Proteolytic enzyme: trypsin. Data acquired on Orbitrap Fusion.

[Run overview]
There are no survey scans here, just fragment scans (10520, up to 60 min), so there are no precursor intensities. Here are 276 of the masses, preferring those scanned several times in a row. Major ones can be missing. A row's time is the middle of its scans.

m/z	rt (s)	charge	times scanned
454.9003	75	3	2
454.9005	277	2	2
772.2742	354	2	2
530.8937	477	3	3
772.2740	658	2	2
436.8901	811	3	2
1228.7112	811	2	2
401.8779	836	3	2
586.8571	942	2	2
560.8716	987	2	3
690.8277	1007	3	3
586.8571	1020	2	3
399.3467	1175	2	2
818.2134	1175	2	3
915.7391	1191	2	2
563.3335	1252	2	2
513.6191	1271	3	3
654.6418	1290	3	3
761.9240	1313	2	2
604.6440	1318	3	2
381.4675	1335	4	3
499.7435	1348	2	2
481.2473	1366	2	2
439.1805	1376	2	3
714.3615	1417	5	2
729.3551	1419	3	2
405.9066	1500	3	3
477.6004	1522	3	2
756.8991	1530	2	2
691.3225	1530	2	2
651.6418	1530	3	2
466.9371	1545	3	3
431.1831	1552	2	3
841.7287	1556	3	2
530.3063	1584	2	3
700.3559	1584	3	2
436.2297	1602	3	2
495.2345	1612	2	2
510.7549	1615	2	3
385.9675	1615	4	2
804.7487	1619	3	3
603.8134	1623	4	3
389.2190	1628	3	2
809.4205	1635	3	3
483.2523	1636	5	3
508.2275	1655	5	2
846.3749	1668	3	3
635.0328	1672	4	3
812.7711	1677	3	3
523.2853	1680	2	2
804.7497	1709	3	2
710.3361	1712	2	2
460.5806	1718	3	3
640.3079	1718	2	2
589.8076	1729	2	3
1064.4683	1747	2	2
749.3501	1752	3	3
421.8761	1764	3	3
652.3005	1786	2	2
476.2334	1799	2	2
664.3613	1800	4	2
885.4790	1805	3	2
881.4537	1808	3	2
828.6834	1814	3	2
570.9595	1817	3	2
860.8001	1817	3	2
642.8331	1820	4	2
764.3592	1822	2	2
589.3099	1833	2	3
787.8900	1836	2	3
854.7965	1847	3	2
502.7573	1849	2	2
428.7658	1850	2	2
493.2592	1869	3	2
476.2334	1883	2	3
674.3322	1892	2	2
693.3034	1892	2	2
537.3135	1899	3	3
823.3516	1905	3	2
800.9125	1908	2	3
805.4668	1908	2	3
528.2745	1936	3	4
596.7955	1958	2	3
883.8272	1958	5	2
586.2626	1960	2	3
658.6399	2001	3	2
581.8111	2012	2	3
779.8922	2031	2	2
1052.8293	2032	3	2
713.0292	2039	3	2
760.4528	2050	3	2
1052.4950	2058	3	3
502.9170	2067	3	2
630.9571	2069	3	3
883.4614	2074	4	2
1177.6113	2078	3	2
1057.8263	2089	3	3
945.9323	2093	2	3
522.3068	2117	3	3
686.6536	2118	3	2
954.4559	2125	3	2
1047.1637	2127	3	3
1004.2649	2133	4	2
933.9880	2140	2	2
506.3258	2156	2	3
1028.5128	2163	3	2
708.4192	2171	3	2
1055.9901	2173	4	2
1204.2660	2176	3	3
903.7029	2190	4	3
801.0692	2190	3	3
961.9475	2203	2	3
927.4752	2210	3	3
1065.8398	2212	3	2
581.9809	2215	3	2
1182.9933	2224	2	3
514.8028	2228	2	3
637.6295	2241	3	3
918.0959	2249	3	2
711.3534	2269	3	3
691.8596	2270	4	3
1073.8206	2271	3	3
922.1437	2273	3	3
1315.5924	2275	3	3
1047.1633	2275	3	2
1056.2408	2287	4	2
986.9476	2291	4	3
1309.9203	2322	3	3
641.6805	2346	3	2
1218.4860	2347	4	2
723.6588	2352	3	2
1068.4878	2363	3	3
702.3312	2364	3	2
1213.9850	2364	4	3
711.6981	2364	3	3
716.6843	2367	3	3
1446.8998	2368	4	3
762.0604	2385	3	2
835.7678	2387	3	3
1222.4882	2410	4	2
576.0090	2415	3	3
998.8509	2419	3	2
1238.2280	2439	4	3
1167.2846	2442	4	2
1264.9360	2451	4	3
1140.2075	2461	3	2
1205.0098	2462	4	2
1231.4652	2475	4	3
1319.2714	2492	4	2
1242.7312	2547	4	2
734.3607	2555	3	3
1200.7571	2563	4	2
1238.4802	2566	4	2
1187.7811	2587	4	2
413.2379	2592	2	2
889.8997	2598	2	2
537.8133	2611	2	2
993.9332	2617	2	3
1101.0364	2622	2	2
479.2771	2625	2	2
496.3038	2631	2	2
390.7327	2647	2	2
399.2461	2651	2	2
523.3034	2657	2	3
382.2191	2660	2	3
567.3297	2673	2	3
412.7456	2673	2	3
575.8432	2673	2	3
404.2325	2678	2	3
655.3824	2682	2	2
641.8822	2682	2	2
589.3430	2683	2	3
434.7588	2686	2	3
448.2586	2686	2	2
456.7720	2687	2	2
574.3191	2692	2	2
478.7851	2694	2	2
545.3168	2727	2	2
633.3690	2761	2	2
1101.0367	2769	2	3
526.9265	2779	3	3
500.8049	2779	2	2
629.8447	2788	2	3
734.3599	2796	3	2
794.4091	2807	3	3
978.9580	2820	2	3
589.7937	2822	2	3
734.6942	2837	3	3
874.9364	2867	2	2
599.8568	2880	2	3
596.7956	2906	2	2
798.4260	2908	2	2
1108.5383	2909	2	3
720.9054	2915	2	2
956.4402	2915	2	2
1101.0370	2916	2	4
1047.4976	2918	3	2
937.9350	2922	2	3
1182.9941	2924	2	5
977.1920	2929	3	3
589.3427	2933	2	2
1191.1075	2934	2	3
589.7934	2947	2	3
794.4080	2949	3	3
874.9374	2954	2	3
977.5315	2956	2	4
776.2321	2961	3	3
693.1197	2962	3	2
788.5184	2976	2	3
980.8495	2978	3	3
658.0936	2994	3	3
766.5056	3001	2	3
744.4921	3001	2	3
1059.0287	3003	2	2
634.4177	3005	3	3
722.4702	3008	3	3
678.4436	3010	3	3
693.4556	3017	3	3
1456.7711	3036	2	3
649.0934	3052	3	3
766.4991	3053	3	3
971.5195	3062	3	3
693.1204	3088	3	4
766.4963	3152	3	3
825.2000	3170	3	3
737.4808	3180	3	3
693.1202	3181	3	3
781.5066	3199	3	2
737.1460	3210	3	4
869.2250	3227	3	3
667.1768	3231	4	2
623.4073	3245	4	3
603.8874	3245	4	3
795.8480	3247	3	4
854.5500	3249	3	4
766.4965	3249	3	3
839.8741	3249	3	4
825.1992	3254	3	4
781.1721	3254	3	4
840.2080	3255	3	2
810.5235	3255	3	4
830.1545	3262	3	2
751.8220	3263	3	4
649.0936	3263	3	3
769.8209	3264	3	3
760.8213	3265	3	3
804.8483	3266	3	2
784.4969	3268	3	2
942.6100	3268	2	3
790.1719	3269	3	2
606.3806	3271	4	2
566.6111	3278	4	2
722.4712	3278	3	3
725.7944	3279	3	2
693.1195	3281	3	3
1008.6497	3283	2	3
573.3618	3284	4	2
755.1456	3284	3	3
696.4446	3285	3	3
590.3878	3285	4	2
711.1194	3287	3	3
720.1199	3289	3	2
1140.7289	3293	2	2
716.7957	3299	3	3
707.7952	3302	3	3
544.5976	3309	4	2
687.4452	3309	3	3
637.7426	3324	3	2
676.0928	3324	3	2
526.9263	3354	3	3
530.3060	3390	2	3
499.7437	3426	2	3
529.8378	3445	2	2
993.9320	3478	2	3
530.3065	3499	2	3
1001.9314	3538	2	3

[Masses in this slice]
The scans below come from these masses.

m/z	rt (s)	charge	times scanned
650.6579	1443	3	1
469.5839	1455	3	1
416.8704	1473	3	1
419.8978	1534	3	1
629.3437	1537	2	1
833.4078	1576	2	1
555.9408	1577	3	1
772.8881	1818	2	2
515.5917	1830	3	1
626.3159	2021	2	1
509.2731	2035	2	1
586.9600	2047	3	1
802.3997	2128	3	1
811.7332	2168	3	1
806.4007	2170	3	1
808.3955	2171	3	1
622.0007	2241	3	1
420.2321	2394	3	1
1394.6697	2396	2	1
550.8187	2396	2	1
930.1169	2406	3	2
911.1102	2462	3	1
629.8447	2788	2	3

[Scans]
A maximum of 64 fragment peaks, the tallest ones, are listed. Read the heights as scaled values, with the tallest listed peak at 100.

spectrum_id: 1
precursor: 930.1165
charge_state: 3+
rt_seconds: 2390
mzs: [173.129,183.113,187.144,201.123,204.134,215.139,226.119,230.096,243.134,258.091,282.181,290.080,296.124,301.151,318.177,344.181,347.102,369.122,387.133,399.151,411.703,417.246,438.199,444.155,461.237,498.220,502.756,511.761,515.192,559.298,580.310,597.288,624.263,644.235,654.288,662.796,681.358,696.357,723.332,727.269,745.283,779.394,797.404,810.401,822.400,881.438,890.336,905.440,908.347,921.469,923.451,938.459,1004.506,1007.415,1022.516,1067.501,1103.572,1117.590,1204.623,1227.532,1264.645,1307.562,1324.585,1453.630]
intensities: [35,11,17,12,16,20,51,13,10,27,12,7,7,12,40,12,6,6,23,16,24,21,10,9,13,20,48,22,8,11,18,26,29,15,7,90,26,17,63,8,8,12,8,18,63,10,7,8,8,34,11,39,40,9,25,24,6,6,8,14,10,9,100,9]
Plausible peptides: {"SIPQPDGEVVVTLEPC(+57.02)EGAETYVNGK": "99%"}
Annotation:
| m/z | ion |
|---|---|
| 1324.585 | y12+ |
| 662.796 | y12++ |
| 226.119 | internal PQ |
| 318.177 | y3+ |
| 1004.506 | b10-H2O+ |
| 938.459 | y9+ |
| 173.129 | a2+ |
| 624.263 | internal PQPDGE |
| 258.091 | internal PC(+57.02) |
| 597.288 | internal PDGEVV |
| 681.358 | y6+ |
| 1022.516 | b10+ |
| 1067.501 | y10+ |
| 387.133 | internal EPC(+57.02) |
| 417.246 | y4+ |
| 498.220 | internal PDGEV |
| 215.139 | internal TL |
| 580.310 | y5+ |
| 810.401 | y7+ |
| 187.144 | internal TL-CO |
| 204.134 | y2+ |
| 399.151 | internal PDGE |
| 644.235 | internal PC(+57.02)EGAE |
| 1227.532 | y11+ |
| 230.096 | internal PC(+57.02)-CO |
| 201.123 | b2+ |
| 344.181 | internal TLE |
| 301.151 | y3-NH3+ |
| 183.113 | b2-H2O+ |
| 923.451 | b9+ |
| 438.199 | internal PQPD |
| 881.438 | y8+ |
| 243.134 | internal LE |
| 1307.562 | y12-NH3+ |
| 444.155 | internal PC(+57.02)EG |
| 1453.630 | y13+ |
| 1204.623 | b12-H2O+ |
| 905.440 | b9-H2O+ |
| 515.192 | internal PC(+57.02)EGA |
| 654.288 | y12-NH3++ |
| 290.080 | internal C(+57.02)E |
| 369.122 | internal EPC(+57.02)-H2O |
| 347.102 | internal C(+57.02)EG |
| 1103.572 | b11-H2O+ |

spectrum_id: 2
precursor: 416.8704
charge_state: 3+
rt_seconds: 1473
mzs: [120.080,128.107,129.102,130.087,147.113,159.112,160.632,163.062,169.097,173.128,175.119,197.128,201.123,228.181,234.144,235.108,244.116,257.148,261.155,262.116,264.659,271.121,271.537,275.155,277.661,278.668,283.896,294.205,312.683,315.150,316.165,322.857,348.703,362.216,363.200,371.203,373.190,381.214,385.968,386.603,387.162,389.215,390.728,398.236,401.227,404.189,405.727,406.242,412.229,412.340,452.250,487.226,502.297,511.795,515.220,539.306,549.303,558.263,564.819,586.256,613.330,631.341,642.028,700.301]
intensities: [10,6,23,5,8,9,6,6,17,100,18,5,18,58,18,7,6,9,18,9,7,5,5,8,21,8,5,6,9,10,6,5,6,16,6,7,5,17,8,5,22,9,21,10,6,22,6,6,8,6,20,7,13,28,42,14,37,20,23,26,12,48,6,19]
Plausible peptides: {"DRDQANPAFSK": "99%"}
Annotation:
| m/z | ion |
|---|---|
| 515.220 | b4+ |
| 549.303 | y5+ |
| 586.256 | b5+ |
| 129.102 | y1-H2O+ |
| 387.162 | b3+ |
| 558.263 | a5+ |
| 452.250 | y4+ |
| 700.301 | b6+ |
| 234.144 | y2+ |
| 381.214 | y3+ |
| 120.080 | imm. F |
| 275.155 | y5++ |
| 147.113 | y1+ |
| 487.226 | a4+ |
| 316.165 | internal PAF |
| 363.200 | y3-H2O+ |
| 130.087 | y1-NH3+ |

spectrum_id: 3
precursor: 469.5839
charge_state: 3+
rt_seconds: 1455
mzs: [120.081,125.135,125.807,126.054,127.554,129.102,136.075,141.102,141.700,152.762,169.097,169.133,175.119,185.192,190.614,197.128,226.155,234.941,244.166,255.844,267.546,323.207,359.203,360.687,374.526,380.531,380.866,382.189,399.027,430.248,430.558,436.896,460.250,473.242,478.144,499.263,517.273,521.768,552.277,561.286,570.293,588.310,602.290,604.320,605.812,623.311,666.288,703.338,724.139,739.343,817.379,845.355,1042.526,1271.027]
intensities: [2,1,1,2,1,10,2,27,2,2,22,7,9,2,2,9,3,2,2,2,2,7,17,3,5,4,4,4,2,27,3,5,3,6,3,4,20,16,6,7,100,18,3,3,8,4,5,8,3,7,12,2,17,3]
Plausible peptides: {"VPAPPKNDAGTPSR": "99%"}
Annotation:
| m/z | ion |
|---|---|
| 570.293 | y11++ |
| 141.102 | internal PA-CO |
| 169.097 | internal PA |
| 517.273 | y5+ |
| 588.310 | y6+ |
| 359.203 | y3+ |
| 1042.526 | y10+ |
| 521.768 | y10++ |
| 817.379 | y8+ |
| 197.128 | b2+ |
| 175.119 | y1+ |
| 605.812 | y12++ |
| 703.338 | y7+ |
| 169.133 | a2+ |
| 323.207 | internal PPK |
| 561.286 | y11-H2O++ |
| 473.242 | y9++ |
| 552.277 | internal PPKND |
| 380.866 | y11+++ isotope |
| 380.531 | y11+++ |
| 623.311 | internal PPKNDA |
| 499.263 | y5-H2O+ |
| 460.250 | y4+ |
| 226.155 | internal PK |

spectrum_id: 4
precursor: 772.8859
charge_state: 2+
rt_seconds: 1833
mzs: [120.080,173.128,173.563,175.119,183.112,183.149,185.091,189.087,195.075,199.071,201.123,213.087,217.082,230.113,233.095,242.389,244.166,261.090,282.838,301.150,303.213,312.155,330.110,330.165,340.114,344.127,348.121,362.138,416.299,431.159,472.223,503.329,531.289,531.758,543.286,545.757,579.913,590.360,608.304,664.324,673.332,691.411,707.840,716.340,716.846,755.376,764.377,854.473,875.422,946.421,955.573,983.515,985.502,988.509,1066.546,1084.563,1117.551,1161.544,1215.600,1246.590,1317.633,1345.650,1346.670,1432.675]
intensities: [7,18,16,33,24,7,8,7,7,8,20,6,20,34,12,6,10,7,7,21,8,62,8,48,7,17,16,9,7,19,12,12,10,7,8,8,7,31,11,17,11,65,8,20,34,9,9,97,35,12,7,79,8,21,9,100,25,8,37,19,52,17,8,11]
Plausible peptides: {"LSEMTEYTSSLKR": "99%"}
Annotation:
| m/z | ion |
|---|---|
| 1084.563 | y9+ |
| 854.473 | y7+ |
| 983.515 | y8+ |
| 691.411 | y6+ |
| 312.155 | b3-H2O+ |
| 330.165 | b3+ |
| 1215.600 | y10+ |
| 716.846 | y12++ isotope |
| 175.119 | y1+ |
| 590.360 | y5+ |
| 183.112 | b2-H2O+ |
| 201.123 | b2+ |
| 217.082 | internal SE |
| 716.340 | y12++ |
| 173.128 | a2+ |
| 344.127 | internal EMT-H2O |
| 348.121 | internal SEM |
| 233.095 | internal MT |
| 503.329 | y4+ |
| 608.304 | y10++ |
| 1066.546 | y9-H2O+ |
| 764.377 | precursor-NH3++ |
| 362.138 | internal EMT |
| 199.071 | internal SE-H2O |
| 330.110 | internal SEM-H2O |
| 303.213 | y2+ |
| 416.299 | y3+ |
| 261.090 | internal EM |
| 189.087 | internal TS |

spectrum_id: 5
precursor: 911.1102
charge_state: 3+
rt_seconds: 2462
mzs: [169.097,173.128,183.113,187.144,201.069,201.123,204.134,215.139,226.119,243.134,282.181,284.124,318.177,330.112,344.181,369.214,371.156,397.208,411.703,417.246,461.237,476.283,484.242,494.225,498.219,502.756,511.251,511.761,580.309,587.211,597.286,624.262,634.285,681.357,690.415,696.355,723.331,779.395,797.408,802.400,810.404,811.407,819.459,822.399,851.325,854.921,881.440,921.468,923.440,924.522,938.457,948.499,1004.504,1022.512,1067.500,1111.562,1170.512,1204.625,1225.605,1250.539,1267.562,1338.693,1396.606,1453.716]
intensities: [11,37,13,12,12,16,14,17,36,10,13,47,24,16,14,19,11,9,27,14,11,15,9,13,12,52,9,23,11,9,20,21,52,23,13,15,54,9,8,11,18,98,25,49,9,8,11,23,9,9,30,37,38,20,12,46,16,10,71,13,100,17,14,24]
Compared with scan 1, this peptide measures about 57.02 Da lighter. Recurring here: scan 1's y3+, y4+, y5+, y6+, y7+, y8+, y9+ and y10+. Shifted by that mass, divided by the ion's charge: that scan's y11+ to 1170.512, y12+ to 1267.562, y12++ to 634.285, y13+ to 1396.606.
Plausible peptides: {"SIPQPDGEVVVTLEPCEGAETYVNGK": "99%"}
Annotation:
| m/z | ion |
|---|---|
| 1267.562 | y12+ |
| 634.285 | y12++ |
| 1004.504 | b10-H2O+ |
| 173.128 | a2+ |
| 938.457 | y9+ |
| 318.177 | y3+ |
| 681.357 | y6+ |
| 624.262 | internal PQPDGE |
| 1022.512 | b10+ |
| 597.286 | internal PDGEVV |
| 810.404 | y7+ |
| 330.112 | internal EPC |
| 201.123 | b2+ |
| 1170.512 | y11+ |
| 1396.606 | y13+ |
| 204.134 | y2+ |
| 417.246 | y4+ |
| 344.181 | internal TLE |
| 183.113 | b2-H2O+ |
| 1250.539 | y12-NH3+ |
| 1067.500 | y10+ |
| 498.219 | internal PDGEV |
| 580.309 | y5+ |
| 881.440 | y8+ |
| 1204.625 | b12-H2O+ |
| 923.440 | b9+ |
| 587.211 | internal PCEGAE |

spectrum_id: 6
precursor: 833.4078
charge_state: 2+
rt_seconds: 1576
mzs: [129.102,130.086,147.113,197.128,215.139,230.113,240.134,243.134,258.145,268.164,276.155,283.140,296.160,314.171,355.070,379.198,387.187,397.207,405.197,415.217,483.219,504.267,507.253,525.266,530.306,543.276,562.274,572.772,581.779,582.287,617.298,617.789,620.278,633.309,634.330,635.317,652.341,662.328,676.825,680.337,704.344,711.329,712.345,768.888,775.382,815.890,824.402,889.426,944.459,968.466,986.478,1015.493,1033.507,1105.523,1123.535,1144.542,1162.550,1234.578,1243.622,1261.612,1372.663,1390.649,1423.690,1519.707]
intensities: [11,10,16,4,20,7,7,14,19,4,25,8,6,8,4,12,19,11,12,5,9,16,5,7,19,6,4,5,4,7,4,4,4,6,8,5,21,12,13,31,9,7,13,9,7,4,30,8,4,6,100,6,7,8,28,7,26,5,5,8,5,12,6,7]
Plausible peptides: {"ELATQHPNAAEVEEK": "99%"}
Annotation:
| m/z | ion |
|---|---|
| 986.478 | y9+ |
| 680.337 | b6+ |
| 824.402 | precursor-H2O++ |
| 1123.535 | y10+ |
| 1162.550 | b11+ |
| 276.155 | y2+ |
| 652.341 | a6+ |
| 215.139 | a2+ |
| 387.187 | y3-H2O+ |
| 258.145 | y2-H2O+ |
| 504.267 | y4+ |
| 147.113 | y1+ |
| 243.134 | b2+ |
| 712.345 | y13++ |
| 676.825 | y12++ |
| 1390.649 | b13+ |
| 662.328 | b6-H2O+ |
| 405.197 | y3+ |
| 397.207 | b4-H2O+ |
| 129.102 | y1-H2O+ |
| 130.086 | y1-NH3+ |
| 768.888 | y14++ |
| 704.344 | y6+ |
| 483.219 | internal PNAAE |
| 1261.612 | b12+ |
| 889.426 | y8+ |
| 314.171 | b3+ |
| 1105.523 | y10-H2O+ |
| 283.140 | internal PNA |
| 1144.542 | b11-H2O+ |
| 1033.507 | b10+ |
| 775.382 | y7+ |
| 525.266 | b5-H2O+ |
| 1519.707 | b14+ |
| 230.113 | internal TQ |
| 582.287 | internal PNAAEV |
| 296.160 | b3-H2O+ |
| 968.466 | y9-H2O+ |
| 543.276 | b5+ |
| 633.309 | y5+ |
| 1423.690 | y13+ |
| 1015.493 | b10-H2O+ |
| 1372.663 | b13-H2O+ |
| 572.772 | b11-H2O++ |
| 415.217 | b4+ |
| 1234.578 | y11-NH3+ |
| 617.298 | y11-H2O++ |
| 562.274 | y10++ |
| 581.779 | b11++ |
| 617.789 | y11-NH3++ |
| 944.459 | b9-H2O+ |

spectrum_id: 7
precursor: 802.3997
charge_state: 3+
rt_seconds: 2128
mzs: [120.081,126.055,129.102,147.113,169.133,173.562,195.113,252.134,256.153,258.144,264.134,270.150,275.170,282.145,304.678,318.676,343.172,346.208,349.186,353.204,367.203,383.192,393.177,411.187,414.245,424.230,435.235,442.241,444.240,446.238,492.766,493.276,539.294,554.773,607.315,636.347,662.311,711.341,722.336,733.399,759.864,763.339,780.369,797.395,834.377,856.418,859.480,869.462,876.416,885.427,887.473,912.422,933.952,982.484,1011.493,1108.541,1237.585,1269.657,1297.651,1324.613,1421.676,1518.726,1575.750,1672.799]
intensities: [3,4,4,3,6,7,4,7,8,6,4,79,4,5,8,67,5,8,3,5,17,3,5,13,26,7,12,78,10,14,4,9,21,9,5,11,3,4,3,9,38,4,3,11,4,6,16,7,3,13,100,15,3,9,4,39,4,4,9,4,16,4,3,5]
Plausible peptides: {"ERGVPPPPGPPSEPVDW(+3.99)NFAQK": "90%"}
Annotation:
| m/z | ion |
|---|---|
| 887.473 | b9+ |
| 270.150 | b5++ |
| 442.241 | b4+ |
| 318.676 | b6++ |
| 1108.541 | y9+ |
| 759.864 | y13++ |
| 414.245 | a4+ |
| 539.294 | b5+ |
| 367.203 | b7++ |
| 1421.676 | y12+ |
| 859.480 | a9+ |
| 912.422 | y7+ |
| 446.238 | internal PPPPG |
| 885.427 | y16++ |
| 411.187 | internal PPSE |
| 435.235 | b9-H2O++ |
| 636.347 | b6+ |
| 797.395 | y6+ |
| 444.240 | b9++ |
| 982.484 | y18++ |
| 733.399 | b7+ |
| 1297.651 | b13+ |
| 554.773 | y9++ |
| 493.276 | y4+ |
| 346.208 | y3+ |
| 424.230 | b4-H2O+ |
| 252.134 | internal PPG |
| 869.462 | b9-H2O+ |
| 258.144 | y2-NH3+ |
| 282.145 | internal PPS |
| 343.172 | b3+ |
| 1672.799 | y15+ |
| 607.315 | y5+ |
| 1518.726 | y13+ |
| 1237.585 | y10+ |
| 264.134 | internal PPS-H2O |
| 275.170 | y2+ |
| 1011.493 | y8+ |
| 492.766 | b10++ |
| 1324.613 | y11+ |
| 711.341 | y12++ |
| 195.113 | internal PP |
| 763.339 | internal PVDW(+3.99)NF |
| 1269.657 | a13+ |
| 129.102 | y1-H2O+ |
| 1575.750 | y14+ |
| 147.113 | y1+ |
| 933.952 | y17++ |
| 876.416 | y16-H2O++ |
| 780.369 | y6-NH3+ |
| 349.186 | internal PPPG |
| 120.081 | imm. F |

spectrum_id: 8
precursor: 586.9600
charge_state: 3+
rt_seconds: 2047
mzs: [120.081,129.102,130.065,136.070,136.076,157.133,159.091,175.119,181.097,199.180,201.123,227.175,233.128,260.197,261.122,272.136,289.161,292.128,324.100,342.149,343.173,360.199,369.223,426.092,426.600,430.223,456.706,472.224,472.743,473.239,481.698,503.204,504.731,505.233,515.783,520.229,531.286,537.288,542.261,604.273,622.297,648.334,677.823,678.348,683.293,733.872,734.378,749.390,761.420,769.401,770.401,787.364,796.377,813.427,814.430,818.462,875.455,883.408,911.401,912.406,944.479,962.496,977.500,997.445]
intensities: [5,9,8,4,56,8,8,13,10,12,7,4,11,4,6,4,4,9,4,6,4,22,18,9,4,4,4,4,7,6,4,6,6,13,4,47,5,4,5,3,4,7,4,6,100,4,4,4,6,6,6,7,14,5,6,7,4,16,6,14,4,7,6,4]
Plausible peptides: {"YQKLDINSLYC(+57.02)ANR as its M+1 isotope": "99%"}
Annotation:
| m/z | ion |
|---|---|
| 683.293 | y5+ |
| 136.076 | imm. Y |
| 520.229 | y4+ |
| 360.199 | y3+ |
| 883.408 | y7+ |
| 796.377 | y6+ |
| 175.119 | y1+ |
| 292.128 | b2+ |
| 962.496 | b8+ |
| 201.123 | internal SL |
| 472.743 | b8-H2O++ |
| 648.334 | b5+ |
| 342.149 | y5++ |
| 761.420 | b6+ |
| 503.204 | y4-NH3+ |
| 473.239 | b8-NH3++ |
| 734.378 | y12++ isotope |
| 289.161 | y2+ |
| 997.445 | y8+ |
| 272.136 | y2-NH3+ |
| 944.479 | b8-H2O+ |
| 733.872 | y12++ |
| 875.455 | b7+ |
| 343.173 | y3-NH3+ |
| 324.100 | internal YC(+57.02) |
| 604.273 | y10-H2O++ |

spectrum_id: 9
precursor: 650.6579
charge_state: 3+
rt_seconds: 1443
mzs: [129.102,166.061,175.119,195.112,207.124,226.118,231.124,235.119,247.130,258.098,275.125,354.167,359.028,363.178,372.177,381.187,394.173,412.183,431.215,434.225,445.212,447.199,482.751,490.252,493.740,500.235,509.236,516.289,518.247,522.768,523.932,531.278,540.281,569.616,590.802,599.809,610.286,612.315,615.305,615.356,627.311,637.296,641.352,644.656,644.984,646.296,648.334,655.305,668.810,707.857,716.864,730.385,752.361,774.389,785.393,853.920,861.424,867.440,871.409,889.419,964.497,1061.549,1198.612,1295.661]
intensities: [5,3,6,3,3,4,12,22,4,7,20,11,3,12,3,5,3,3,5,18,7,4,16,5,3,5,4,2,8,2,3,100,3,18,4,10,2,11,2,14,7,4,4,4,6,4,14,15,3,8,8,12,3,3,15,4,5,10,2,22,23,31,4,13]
Plausible peptides: {"DKHHHPHPPHDVNGVAR": "99%"}
Annotation:
| m/z | ion |
|---|---|
| 531.278 | y10++ |
| 1061.549 | y10+ |
| 964.497 | y9+ |
| 889.419 | b7+ |
| 235.119 | internal HP |
| 275.125 | internal HH |
| 434.225 | y8++ |
| 569.616 | y15+++ |
| 482.751 | y9++ |
| 655.305 | b5+ |
| 785.393 | y14++ |
| 648.334 | y12++ |
| 615.356 | y6+ |
| 1295.661 | y12+ |
| 363.178 | b3-H2O+ |
| 730.385 | y7+ |
| 612.315 | y16+++ |
| 867.440 | y8+ |
| 599.809 | y11++ |
| 518.247 | b4+ |
| 707.857 | y13-H2O++ |
| 716.864 | y13++ |
| 627.311 | a5+ |
| 445.212 | b7++ |
| 175.119 | y1+ |
| 644.984 | precursor-NH3+++ |
| 490.252 | a4+ |
| 381.187 | b3+ |
| 861.424 | a7+ |
| 500.235 | b4-H2O+ |
| 247.130 | internal HH-CO |
| 447.199 | internal PPHD |
| 590.802 | y11-H2O++ |
| 853.920 | y15++ |
| 637.296 | b5-H2O+ |
| 644.656 | precursor-H2O+++ |
| 226.118 | b2-H2O+ |
| 1198.612 | y11+ |
| 509.236 | internal HHHP |
| 372.177 | internal HHP |
| 412.183 | internal HHH |
| 540.281 | internal KHHH |
| 523.932 | y14+++ |
| 195.112 | internal PP |
| 493.740 | b8++ |
| 752.361 | b6+ |
| 207.124 | internal HP-CO |
| 516.289 | y5+ |
| 871.409 | b7-H2O+ |
| 522.768 | y10-NH3++ |

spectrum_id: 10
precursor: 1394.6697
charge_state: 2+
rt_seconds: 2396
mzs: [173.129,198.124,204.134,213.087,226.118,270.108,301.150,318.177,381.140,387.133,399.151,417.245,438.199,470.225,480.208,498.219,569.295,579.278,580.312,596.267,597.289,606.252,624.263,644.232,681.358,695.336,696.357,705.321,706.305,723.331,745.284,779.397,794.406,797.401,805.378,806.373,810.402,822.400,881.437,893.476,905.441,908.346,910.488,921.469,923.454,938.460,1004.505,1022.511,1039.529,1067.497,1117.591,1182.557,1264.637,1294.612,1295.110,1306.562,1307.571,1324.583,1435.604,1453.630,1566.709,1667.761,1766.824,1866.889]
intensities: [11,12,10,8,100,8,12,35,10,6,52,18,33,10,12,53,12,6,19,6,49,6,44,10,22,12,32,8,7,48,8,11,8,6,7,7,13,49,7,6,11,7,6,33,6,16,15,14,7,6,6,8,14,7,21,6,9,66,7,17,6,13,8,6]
The same neutral mass as scan 1, at another charge and at about the same time. Recurring here: scan 1's y5+, y6+, y7+, y8+, y9+, y10+, y12+ and y13+.
Plausible peptides: {"SIPQPDGEVVVTLEPC(+57.02)EGAETYVNGK": "99%"}
Annotation:
| m/z | ion |
|---|---|
| 1324.583 | y12+ |
| 498.219 | internal PDGEV |
| 399.151 | internal PDGE |
| 597.289 | internal PDGEVV |
| 624.263 | internal PQPDGE |
| 318.177 | y3+ |
| 438.199 | internal PQPD |
| 681.358 | y6+ |
| 1295.110 | y24++ isotope |
| 580.312 | y5+ |
| 417.245 | y4+ |
| 1453.630 | y13+ |
| 938.460 | y9+ |
| 1004.505 | b10-H2O+ |
| 1022.511 | b10+ |
| 1667.761 | y15+ |
| 810.402 | y7+ |
| 695.336 | b7+ |
| 301.150 | y3-NH3+ |
| 905.441 | b9-H2O+ |
| 173.129 | a2+ |
| 204.134 | y2+ |
| 644.232 | internal PC(+57.02)EGAE |
| 1307.571 | y12-H2O+ isotope |
| 270.108 | internal PDG |
| 1766.824 | y16+ |
| 806.373 | b8-H2O+ |
| 1294.612 | y24++ |
| 881.437 | y8+ |
| 1435.604 | y13-H2O+ |
| 923.454 | b9+ |
| 1067.497 | y10+ |
| 1306.562 | y12-H2O+ |
| 1566.709 | y14+ |
| 387.133 | internal EPC(+57.02) |

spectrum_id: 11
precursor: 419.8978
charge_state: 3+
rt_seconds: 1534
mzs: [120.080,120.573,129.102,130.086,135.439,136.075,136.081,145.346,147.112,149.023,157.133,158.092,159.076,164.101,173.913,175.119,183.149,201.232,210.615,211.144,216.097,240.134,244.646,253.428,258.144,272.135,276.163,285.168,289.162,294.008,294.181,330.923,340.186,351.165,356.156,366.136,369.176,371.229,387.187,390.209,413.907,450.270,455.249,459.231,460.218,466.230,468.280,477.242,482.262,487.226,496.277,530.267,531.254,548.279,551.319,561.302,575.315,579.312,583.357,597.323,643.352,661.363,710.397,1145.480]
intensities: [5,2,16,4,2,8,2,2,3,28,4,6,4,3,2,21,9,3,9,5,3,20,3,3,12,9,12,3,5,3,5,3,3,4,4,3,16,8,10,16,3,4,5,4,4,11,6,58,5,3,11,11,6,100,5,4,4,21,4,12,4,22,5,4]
Plausible peptides: {"EKEPIIASTNR": "99%"}
Annotation:
| m/z | ion |
|---|---|
| 548.279 | y5+ |
| 477.242 | y4+ |
| 661.363 | y6+ |
| 175.119 | y1+ |
| 579.312 | b5-H2O+ |
| 240.134 | b2-H2O+ |
| 390.209 | y3+ |
| 369.176 | b3-H2O+ |
| 597.323 | b5+ |
| 258.144 | b2+ |
| 466.230 | b4-H2O+ |
| 530.267 | y5-H2O+ |
| 387.187 | b3+ |
| 272.135 | y2-NH3+ |
| 183.149 | internal PI-CO |
| 158.092 | y1-NH3+ |
| 531.254 | y5-NH3+ |
| 468.280 | internal KEPI |
| 289.162 | y2+ |
| 211.144 | internal PI |
| 643.352 | y6-H2O+ |
| 459.231 | y4-H2O+ |
| 159.076 | internal AS |
| 460.218 | y4-NH3+ |
| 340.186 | internal EPI |
| 216.097 | internal TN |

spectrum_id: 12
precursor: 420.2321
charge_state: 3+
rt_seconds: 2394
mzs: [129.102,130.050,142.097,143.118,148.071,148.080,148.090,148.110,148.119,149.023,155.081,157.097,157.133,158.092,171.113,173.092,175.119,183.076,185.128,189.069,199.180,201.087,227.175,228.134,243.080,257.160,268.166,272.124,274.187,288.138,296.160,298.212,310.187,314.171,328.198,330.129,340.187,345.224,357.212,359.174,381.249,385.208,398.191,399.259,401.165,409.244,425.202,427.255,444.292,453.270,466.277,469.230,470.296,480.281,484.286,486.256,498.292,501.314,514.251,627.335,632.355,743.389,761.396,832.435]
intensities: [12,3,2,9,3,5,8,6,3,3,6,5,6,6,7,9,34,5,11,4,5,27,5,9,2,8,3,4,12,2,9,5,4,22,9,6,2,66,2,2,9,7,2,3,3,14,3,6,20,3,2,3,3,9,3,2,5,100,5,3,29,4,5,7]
Plausible peptides: {"EALLAEMGVAVR": "99%"}
Annotation:
| m/z | ion |
|---|---|
| 501.314 | y5+ |
| 345.224 | y3+ |
| 175.119 | y1+ |
| 632.355 | y6+ |
| 201.087 | b2+ |
| 314.171 | b3+ |
| 444.292 | y4+ |
| 409.244 | b4-H2O+ |
| 129.102 | internal GV-CO |
| 274.187 | y2+ |
| 185.128 | internal AL |
| 173.092 | a2+ |
| 328.198 | y3-NH3+ |
| 228.134 | internal GVA |
| 143.118 | internal VA-CO |
| 480.281 | b5-H2O+ |
| 296.160 | b3-H2O+ |
| 257.160 | y2-NH3+ |
| 832.435 | y8+ |
| 171.113 | internal VA |
| 427.255 | b4+ |
| 158.092 | y1-NH3+ |
| 157.133 | internal AL-CO |
| 498.292 | b5+ |
| 761.396 | y7+ |
| 199.180 | internal LL-CO |
| 157.097 | internal GV |
| 227.175 | internal LL |
| 298.212 | internal ALL |
| 183.076 | b2-H2O+ |
| 743.389 | y7-H2O+ |
| 189.069 | internal MG |
| 399.259 | a4+ |
| 627.335 | b6+ |
| 470.296 | a5+ |
| 484.286 | y5-NH3+ |
| 359.174 | internal MGVA |
| 288.138 | internal MGV |

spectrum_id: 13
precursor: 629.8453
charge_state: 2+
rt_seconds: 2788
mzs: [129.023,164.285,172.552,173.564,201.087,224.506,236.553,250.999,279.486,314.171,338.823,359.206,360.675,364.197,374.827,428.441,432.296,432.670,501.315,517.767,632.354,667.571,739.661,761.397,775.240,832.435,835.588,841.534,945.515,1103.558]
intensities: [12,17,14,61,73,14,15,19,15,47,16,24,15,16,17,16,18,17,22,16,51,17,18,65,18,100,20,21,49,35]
Same neutral mass as scan 12, at another charge, but 7 min later. Recurring here: that scan's b2+, b3+, y5+, y6+, y7+ and y8+.
Plausible peptides: {"EALLAEMGVAVR": "99%"}
Annotation:
| m/z | ion |
|---|---|
| 832.435 | y8+ |
| 201.087 | b2+ |
| 761.397 | y7+ |
| 632.354 | y6+ |
| 945.515 | y9+ |
| 314.171 | b3+ |
| 501.315 | y5+ |

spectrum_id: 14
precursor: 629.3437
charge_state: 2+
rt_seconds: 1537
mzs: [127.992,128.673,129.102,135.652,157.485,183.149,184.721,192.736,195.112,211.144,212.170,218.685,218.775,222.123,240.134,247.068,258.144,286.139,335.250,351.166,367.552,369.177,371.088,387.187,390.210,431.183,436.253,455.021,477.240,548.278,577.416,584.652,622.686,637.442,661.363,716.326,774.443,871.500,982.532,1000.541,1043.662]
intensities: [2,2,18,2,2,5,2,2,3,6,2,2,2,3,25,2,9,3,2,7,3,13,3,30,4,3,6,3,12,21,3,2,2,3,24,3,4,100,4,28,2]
Same neutral mass as scan 11, at another charge and at about the same time. Recurring here: scan 11's b2+, b3+, y3+, y4+, y5+ and y6+.
Plausible peptides: {"EKEPIIASTNR": "99%"}
Annotation:
| m/z | ion |
|---|---|
| 871.500 | y8+ |
| 387.187 | b3+ |
| 1000.541 | y9+ |
| 240.134 | b2-H2O+ |
| 661.363 | y6+ |
| 548.278 | y5+ |
| 369.177 | b3-H2O+ |
| 477.240 | y4+ |
| 258.144 | b2+ |
| 436.253 | y8++ |
| 211.144 | internal PI |
| 183.149 | internal PI-CO |
| 982.532 | y9-H2O+ |
| 774.443 | y7+ |
| 390.210 | y3+ |

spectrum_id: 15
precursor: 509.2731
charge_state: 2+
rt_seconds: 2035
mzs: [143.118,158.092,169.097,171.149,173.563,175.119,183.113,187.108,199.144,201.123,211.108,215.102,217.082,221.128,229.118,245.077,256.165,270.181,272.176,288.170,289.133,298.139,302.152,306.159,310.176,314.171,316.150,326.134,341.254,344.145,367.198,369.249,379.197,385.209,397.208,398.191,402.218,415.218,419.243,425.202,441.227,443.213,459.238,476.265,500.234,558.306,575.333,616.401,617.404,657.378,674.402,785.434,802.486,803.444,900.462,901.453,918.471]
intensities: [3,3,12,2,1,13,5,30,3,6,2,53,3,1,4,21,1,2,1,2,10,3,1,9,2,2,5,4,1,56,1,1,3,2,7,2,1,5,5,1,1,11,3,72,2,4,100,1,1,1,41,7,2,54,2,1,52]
Plausible peptides: {"VDEVVGIMR": "99%"}
Annotation:
| m/z | ion |
|---|---|
| 575.333 | y5+ |
| 476.265 | y4+ |
| 344.145 | b3+ |
| 803.444 | y7+ |
| 215.102 | b2+ |
| 918.471 | y8+ |
| 674.402 | y6+ |
| 187.108 | a2+ |
| 245.077 | internal DE |
| 175.119 | y1+ |
| 443.213 | b4+ |
| 289.133 | y2-NH3+ |
| 306.159 | y2+ |
| 785.434 | y7-H2O+ |
| 201.123 | internal EV-CO |
| 316.150 | a3+ |
| 415.218 | a4+ |
| 419.243 | y3+ |
| 229.118 | internal EV |
| 326.134 | b3-H2O+ |
| 558.306 | y5-NH3+ |
| 459.238 | y4-NH3+ |
| 217.082 | internal DE-CO |
| 199.144 | internal VV |
| 158.092 | y1-NH3+ |
| 270.181 | internal VGI |
| 900.462 | y8-H2O+ |
| 288.170 | y5++ |
| 171.149 | internal VV-CO |
| 385.209 | internal EVVG |
| 211.108 | internal EV-H2O |
| 402.218 | y3-NH3+ |
| 425.202 | b4-H2O+ |
| 901.453 | y8-NH3+ |
| 657.378 | y6-NH3+ |
| 256.165 | internal VVG |
| 369.249 | internal VVGI |
| 302.152 | internal GIM |

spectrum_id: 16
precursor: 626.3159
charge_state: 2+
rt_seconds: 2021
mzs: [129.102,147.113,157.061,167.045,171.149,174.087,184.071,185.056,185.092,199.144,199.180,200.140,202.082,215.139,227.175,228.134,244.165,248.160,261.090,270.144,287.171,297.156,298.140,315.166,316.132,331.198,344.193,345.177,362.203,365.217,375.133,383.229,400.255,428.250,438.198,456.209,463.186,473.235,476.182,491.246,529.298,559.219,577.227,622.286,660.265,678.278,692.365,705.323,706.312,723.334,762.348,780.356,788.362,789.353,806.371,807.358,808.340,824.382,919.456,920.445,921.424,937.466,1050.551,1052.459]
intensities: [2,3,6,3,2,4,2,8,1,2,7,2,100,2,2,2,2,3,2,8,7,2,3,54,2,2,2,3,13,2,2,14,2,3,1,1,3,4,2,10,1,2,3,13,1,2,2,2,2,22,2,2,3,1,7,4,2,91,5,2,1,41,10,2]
Plausible peptides: {"SNLITTMENTK": "99%"}
Annotation:
| m/z | ion |
|---|---|
| 202.082 | b2+ |
| 824.382 | y7+ |
| 315.166 | b3+ |
| 937.466 | y8+ |
| 723.334 | y6+ |
| 622.286 | y5+ |
| 362.203 | y3+ |
| 1050.551 | y9+ |
| 491.246 | y4+ |
| 185.056 | b2-NH3+ |
| 287.171 | a3+ |
| 199.180 | internal LI-CO |
| 806.371 | y7-H2O+ |
| 919.456 | y8-H2O+ |
| 807.358 | y7-NH3+ |
| 174.087 | a2+ |
| 473.235 | y4-H2O+ |
| 345.177 | y3-NH3+ |
| 248.160 | y2+ |
| 428.250 | b4+ |
| 147.113 | y1+ |
| 463.186 | internal TTME |
| 298.140 | b3-NH3+ |
| 227.175 | internal LI |
| 920.445 | y8-NH3+ |
| 200.140 | internal NL-CO |
| 375.133 | internal MEN |
| 297.156 | b3-H2O+ |
| 400.255 | a4+ |
| 705.323 | y6-H2O+ |
| 261.090 | internal ME |
| 228.134 | internal NL |
| 215.139 | internal IT |
| 476.182 | internal TMEN |
| 344.193 | y3-H2O+ |
| 184.071 | b2-H2O+ |
| 129.102 | y1-H2O+ |
| 706.312 | y6-NH3+ |
| 529.298 | b5+ |

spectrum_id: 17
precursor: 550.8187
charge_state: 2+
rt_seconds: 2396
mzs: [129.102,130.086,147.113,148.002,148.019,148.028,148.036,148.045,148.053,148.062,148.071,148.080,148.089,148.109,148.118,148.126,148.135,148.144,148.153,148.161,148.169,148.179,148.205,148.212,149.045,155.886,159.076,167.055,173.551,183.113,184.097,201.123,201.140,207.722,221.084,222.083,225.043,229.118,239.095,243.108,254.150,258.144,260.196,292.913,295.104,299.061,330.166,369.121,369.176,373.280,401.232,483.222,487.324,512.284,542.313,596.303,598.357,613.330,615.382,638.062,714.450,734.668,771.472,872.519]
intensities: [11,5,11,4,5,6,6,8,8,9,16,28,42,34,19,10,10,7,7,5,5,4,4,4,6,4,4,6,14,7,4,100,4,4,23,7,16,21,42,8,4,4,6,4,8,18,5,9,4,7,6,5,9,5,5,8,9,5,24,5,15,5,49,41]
Plausible peptides: {"DLTGVQNLLK": "99%"}
Annotation:
| m/z | ion |
|---|---|
| 201.123 | a2+ |
| 771.472 | y7+ |
| 872.519 | y8+ |
| 615.382 | y5+ |
| 229.118 | b2+ |
| 714.450 | y6+ |
| 129.102 | y1-H2O+ |
| 147.113 | y1+ |
| 487.324 | y4+ |
| 598.357 | y5-NH3+ |
| 596.303 | b6-H2O+ |
| 373.280 | y3+ |
| 260.196 | y2+ |
| 330.166 | b3+ |
| 130.086 | y1-NH3+ |
| 369.176 | b4-H2O+ |
| 258.144 | internal TGV |

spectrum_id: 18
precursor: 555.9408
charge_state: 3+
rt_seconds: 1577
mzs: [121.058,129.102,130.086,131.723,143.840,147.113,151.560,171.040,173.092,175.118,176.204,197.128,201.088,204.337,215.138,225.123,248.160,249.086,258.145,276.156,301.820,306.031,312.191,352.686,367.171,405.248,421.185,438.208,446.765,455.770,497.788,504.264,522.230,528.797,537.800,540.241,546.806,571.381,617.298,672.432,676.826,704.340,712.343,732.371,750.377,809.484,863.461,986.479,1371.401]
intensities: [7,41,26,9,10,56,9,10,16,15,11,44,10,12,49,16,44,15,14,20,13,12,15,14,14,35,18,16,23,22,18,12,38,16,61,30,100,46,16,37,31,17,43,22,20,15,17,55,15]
The same neutral mass as scan 6, in a different charge state and at about the same time. The peaks in common include scan 6's y1+, y2+, y4+, y6+, y9+, y12++ and y13++.
Plausible peptides: {"ELATQHPNAAEVEEK": "99%"}
Annotation:
| m/z | ion |
|---|---|
| 147.113 | y1+ |
| 986.479 | y9+ |
| 215.138 | a2+ |
| 712.343 | y13++ |
| 129.102 | y1-H2O+ |
| 676.826 | y12++ |
| 130.086 | y1-NH3+ |
| 276.156 | y2+ |
| 704.340 | y6+ |
| 225.123 | b2-H2O+ |
| 617.298 | y11-H2O++ |
| 438.208 | internal ATQH |
| 367.171 | internal TQH |
| 258.145 | y2-H2O+ |
| 504.264 | y4+ |

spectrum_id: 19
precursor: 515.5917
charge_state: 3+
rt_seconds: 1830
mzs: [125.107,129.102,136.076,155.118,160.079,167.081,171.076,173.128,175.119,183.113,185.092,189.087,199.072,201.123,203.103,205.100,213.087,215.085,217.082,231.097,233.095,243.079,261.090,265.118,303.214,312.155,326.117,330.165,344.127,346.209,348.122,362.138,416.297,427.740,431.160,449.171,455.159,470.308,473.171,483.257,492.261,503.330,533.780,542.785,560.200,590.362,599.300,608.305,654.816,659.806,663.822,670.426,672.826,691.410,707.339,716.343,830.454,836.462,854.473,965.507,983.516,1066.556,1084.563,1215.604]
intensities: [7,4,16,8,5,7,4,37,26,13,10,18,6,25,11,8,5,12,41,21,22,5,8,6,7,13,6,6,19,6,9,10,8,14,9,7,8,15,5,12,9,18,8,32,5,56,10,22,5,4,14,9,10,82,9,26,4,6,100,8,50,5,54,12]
The same neutral mass as scan 4, at another charge and at about the same time. Recurring here: scan 4's y5+, y6+, y7+, y8+, y9+, y10+, y10++ and y12++.
Plausible peptides: {"LSEMTEYTSSLKR": "99%"}
Annotation:
| m/z | ion |
|---|---|
| 854.473 | y7+ |
| 691.410 | y6+ |
| 590.362 | y5+ |
| 1084.563 | y9+ |
| 983.516 | y8+ |
| 217.082 | internal SE |
| 173.128 | a2+ |
| 542.785 | y9++ |
| 716.343 | y12++ |
| 175.119 | y1+ |
| 201.123 | b2+ |
| 608.305 | y10++ |
| 233.095 | internal MT |
| 231.097 | internal TE |
| 344.127 | internal EMT-H2O |
| 189.087 | internal TS |
| 503.330 | y4+ |
| 136.076 | imm. Y |
| 427.740 | y7++ |
| 663.822 | y11-H2O++ |
| 183.113 | b2-H2O+ |
| 312.155 | b3-H2O+ |
| 1215.604 | y10+ |
| 215.085 | internal MT-H2O |
| 483.257 | y8-H2O++ |
| 203.103 | internal TE-CO |
| 362.138 | internal EMT |
| 672.826 | y11++ |
| 599.300 | y10-H2O++ |
| 348.122 | internal SEM |
| 492.261 | y8++ |
| 707.339 | y12-H2O++ |
| 205.100 | internal MT-CO |
| 261.090 | internal EM |
| 965.507 | y8-H2O+ |
| 533.780 | y9-H2O++ |
| 416.297 | y3+ |
| 449.171 | internal SEMT |
| 303.214 | y2+ |
| 199.072 | internal SE-H2O |
| 265.118 | internal YT |
| 346.209 | y6++ |
| 330.165 | b3+ |
| 836.462 | y7-H2O+ |
| 213.087 | internal TE-H2O |
| 243.079 | internal EM-H2O |
| 1066.556 | y9-H2O+ |
| 171.076 | internal TS-H2O |

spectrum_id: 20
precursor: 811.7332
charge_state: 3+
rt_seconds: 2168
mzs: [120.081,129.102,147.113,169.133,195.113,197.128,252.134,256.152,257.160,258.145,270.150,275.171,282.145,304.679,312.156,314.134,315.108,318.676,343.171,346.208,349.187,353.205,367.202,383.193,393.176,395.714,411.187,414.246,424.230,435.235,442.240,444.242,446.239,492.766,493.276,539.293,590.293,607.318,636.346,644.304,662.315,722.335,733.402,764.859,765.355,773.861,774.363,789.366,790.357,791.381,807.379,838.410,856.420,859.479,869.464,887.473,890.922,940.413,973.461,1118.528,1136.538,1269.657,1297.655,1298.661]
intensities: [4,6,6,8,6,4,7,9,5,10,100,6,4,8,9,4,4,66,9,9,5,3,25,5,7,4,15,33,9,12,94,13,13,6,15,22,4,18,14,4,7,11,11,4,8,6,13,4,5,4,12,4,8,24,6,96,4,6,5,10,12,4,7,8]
Against scan 7, this peptide measures about 28.00 Da heavier. The peaks in common include scan 7's b9++, b10++, b13+, y1+, y2+, y3+, y4+ and y5+. Shifted by that mass, divided by the ion's charge: that scan's y7+ to 940.413, y9+ to 1136.538, y13++ to 773.861.
Plausible peptides: {"ERGVPPPPGPPSEPVDW(+31.99)NFAQK": "90%"}
Annotation:
| m/z | ion |
|---|---|
| 270.150 | b5++ |
| 887.473 | b9+ |
| 442.240 | b4+ |
| 318.676 | b6++ |
| 414.246 | a4+ |
| 367.202 | b7++ |
| 859.479 | a9+ |
| 539.293 | b5+ |
| 607.318 | y5+ |
| 411.187 | internal PPSE |
| 493.276 | y4+ |
| 636.346 | b6+ |
| 444.242 | b9++ |
| 446.239 | internal PPPPG |
| 1136.538 | y9+ |
| 435.235 | b9-H2O++ |
| 733.402 | b7+ |
| 258.145 | y2-NH3+ |
| 1118.528 | y9-H2O+ |
| 424.230 | b4-H2O+ |
| 346.208 | y3+ |
| 343.171 | b3+ |
| 312.156 | internal PVD |
| 1298.661 | b13+ isotope |
| 169.133 | internal VP-CO |
| 765.355 | y13-NH3++ |
| 1297.655 | b13+ |
| 252.134 | internal PPG |
| 275.171 | y2+ |
| 147.113 | y1+ |
| 940.413 | y7+ |
| 869.464 | b9-H2O+ |
| 129.102 | y1-H2O+ |
| 773.861 | y13++ |
| 492.766 | b10++ |
| 195.113 | internal PP |
| 349.187 | internal PPPG |
| 257.160 | y2-H2O+ |
| 1269.657 | a13+ |
| 282.145 | internal PPS |
| 764.859 | y13-H2O++ |
| 120.081 | imm. F |
| 314.134 | internal PSE |
| 197.128 | internal VP |
| 590.293 | y5-NH3+ |

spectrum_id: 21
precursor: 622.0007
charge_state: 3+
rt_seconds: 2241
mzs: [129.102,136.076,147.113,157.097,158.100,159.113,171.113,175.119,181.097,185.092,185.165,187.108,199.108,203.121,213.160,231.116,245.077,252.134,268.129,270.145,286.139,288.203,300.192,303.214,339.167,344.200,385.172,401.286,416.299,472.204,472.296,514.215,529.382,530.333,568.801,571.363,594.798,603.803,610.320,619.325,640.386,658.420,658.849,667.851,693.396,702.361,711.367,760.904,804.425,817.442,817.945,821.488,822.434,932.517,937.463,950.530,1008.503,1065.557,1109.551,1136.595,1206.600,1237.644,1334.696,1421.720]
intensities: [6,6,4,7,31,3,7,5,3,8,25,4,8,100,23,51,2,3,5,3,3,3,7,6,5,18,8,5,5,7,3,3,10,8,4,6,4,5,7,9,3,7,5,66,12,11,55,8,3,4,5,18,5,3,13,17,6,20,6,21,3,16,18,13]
Plausible peptides: no peptide assigned

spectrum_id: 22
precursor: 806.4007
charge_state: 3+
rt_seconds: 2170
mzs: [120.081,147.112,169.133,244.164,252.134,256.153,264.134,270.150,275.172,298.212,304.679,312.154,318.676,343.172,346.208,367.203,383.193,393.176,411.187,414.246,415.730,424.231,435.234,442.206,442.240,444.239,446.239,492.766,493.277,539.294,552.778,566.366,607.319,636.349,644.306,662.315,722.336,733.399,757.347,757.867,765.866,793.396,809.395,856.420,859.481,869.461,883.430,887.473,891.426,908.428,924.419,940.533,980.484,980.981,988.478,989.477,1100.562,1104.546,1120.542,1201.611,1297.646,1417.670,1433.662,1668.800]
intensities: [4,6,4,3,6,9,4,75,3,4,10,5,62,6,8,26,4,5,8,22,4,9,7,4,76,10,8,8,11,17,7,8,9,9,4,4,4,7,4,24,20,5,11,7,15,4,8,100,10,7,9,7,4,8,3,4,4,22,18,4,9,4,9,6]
Compared with scan 7, the neutral mass is about 12.00 Da heavier. Recurring here: scan 7's b9++, b10++, b13+, y1+, y2+, y3+, y4+ and y5+. Moved by the same mass, divided by the ion's charge: scan 7's y6+ to 809.395, y7+ to 924.419, y9+ to 1120.542, y12+ to 1433.662, y13++ to 765.866.
Plausible peptides: {"ERGVPPPPGPPSEPVDW(+15.99)NFAQK": "60%", "another sequence or form": "40%"}
Annotation:
| m/z | ion |
|---|---|
| 887.473 | b9+ |
| 442.240 | b4+ |
| 270.150 | b5++ |
| 318.676 | b6++ |
| 367.203 | b7++ |
| 414.246 | a4+ |
| 765.866 | y13++ |
| 1120.542 | y9+ |
| 539.294 | b5+ |
| 859.481 | a9+ |
| 809.395 | y6+ |
| 493.277 | y4+ |
| 891.426 | y16++ |
| 444.239 | b9++ |
| 607.319 | y5+ |
| 1297.646 | b13+ |
| 924.419 | y7+ |
| 636.349 | b6+ |
| 1433.662 | y12+ |
| 424.231 | b4-H2O+ |
| 446.239 | internal PPPPG |
| 346.208 | y3+ |
| 492.766 | b10++ |
| 411.187 | internal PPSE |
| 733.399 | b7+ |
| 435.234 | b9-H2O++ |
| 343.172 | b3+ |
| 147.112 | y1+ |
| 252.134 | internal PPG |
| 312.154 | internal PVD |
| 869.461 | b9-H2O+ |
| 415.730 | b8++ |
| 757.347 | y13-NH3++ |
| 120.081 | imm. F |
| 275.172 | y2+ |
| 988.478 | y18++ |

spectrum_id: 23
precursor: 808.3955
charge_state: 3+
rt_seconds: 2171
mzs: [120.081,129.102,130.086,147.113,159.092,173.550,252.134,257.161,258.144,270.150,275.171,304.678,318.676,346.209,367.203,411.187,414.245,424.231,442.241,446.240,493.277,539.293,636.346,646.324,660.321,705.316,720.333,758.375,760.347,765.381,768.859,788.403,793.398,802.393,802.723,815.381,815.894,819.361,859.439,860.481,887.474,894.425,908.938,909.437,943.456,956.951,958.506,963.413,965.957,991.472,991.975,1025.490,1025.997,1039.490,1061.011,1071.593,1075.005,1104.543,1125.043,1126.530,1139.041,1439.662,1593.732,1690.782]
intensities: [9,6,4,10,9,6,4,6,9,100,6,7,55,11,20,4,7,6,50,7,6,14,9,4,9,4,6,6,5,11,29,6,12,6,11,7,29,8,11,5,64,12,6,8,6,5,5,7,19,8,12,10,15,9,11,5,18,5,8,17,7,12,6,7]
Plausible peptides: unidentified

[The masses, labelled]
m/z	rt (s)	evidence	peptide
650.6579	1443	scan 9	DKHHHPHPPHDVNGVAR
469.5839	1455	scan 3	VPAPPKNDAGTPSR
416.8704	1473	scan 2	DRDQANPAFSK
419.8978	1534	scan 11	EKEPIIASTNR
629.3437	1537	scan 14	EKEPIIASTNR
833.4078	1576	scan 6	ELATQHPNAAEVEEK
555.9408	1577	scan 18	ELATQHPNAAEVEEK
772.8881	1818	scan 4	LSEMTEYTSSLKR
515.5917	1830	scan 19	LSEMTEYTSSLKR
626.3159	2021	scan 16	SNLITTMENTK
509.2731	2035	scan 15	VDEVVGIMR
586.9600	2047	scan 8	YQKLDINSLYC(+57.02)ANR as its M+1 isotope
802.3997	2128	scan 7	ERGVPPPPGPPSEPVDW(+3.99)NFAQK
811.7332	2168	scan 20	ERGVPPPPGPPSEPVDW(+31.99)NFAQK
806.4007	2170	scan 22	ERGVPPPPGPPSEPVDW(+15.99)NFAQK (uncertain)
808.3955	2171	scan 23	not assigned
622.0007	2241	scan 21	not assigned
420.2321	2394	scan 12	EALLAEMGVAVR
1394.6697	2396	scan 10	SIPQPDGEVVVTLEPC(+57.02)EGAETYVNGK
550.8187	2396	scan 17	DLTGVQNLLK
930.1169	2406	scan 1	SIPQPDGEVVVTLEPC(+57.02)EGAETYVNGK
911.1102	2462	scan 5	SIPQPDGEVVVTLEPCEGAETYVNGK
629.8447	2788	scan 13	EALLAEMGVAVR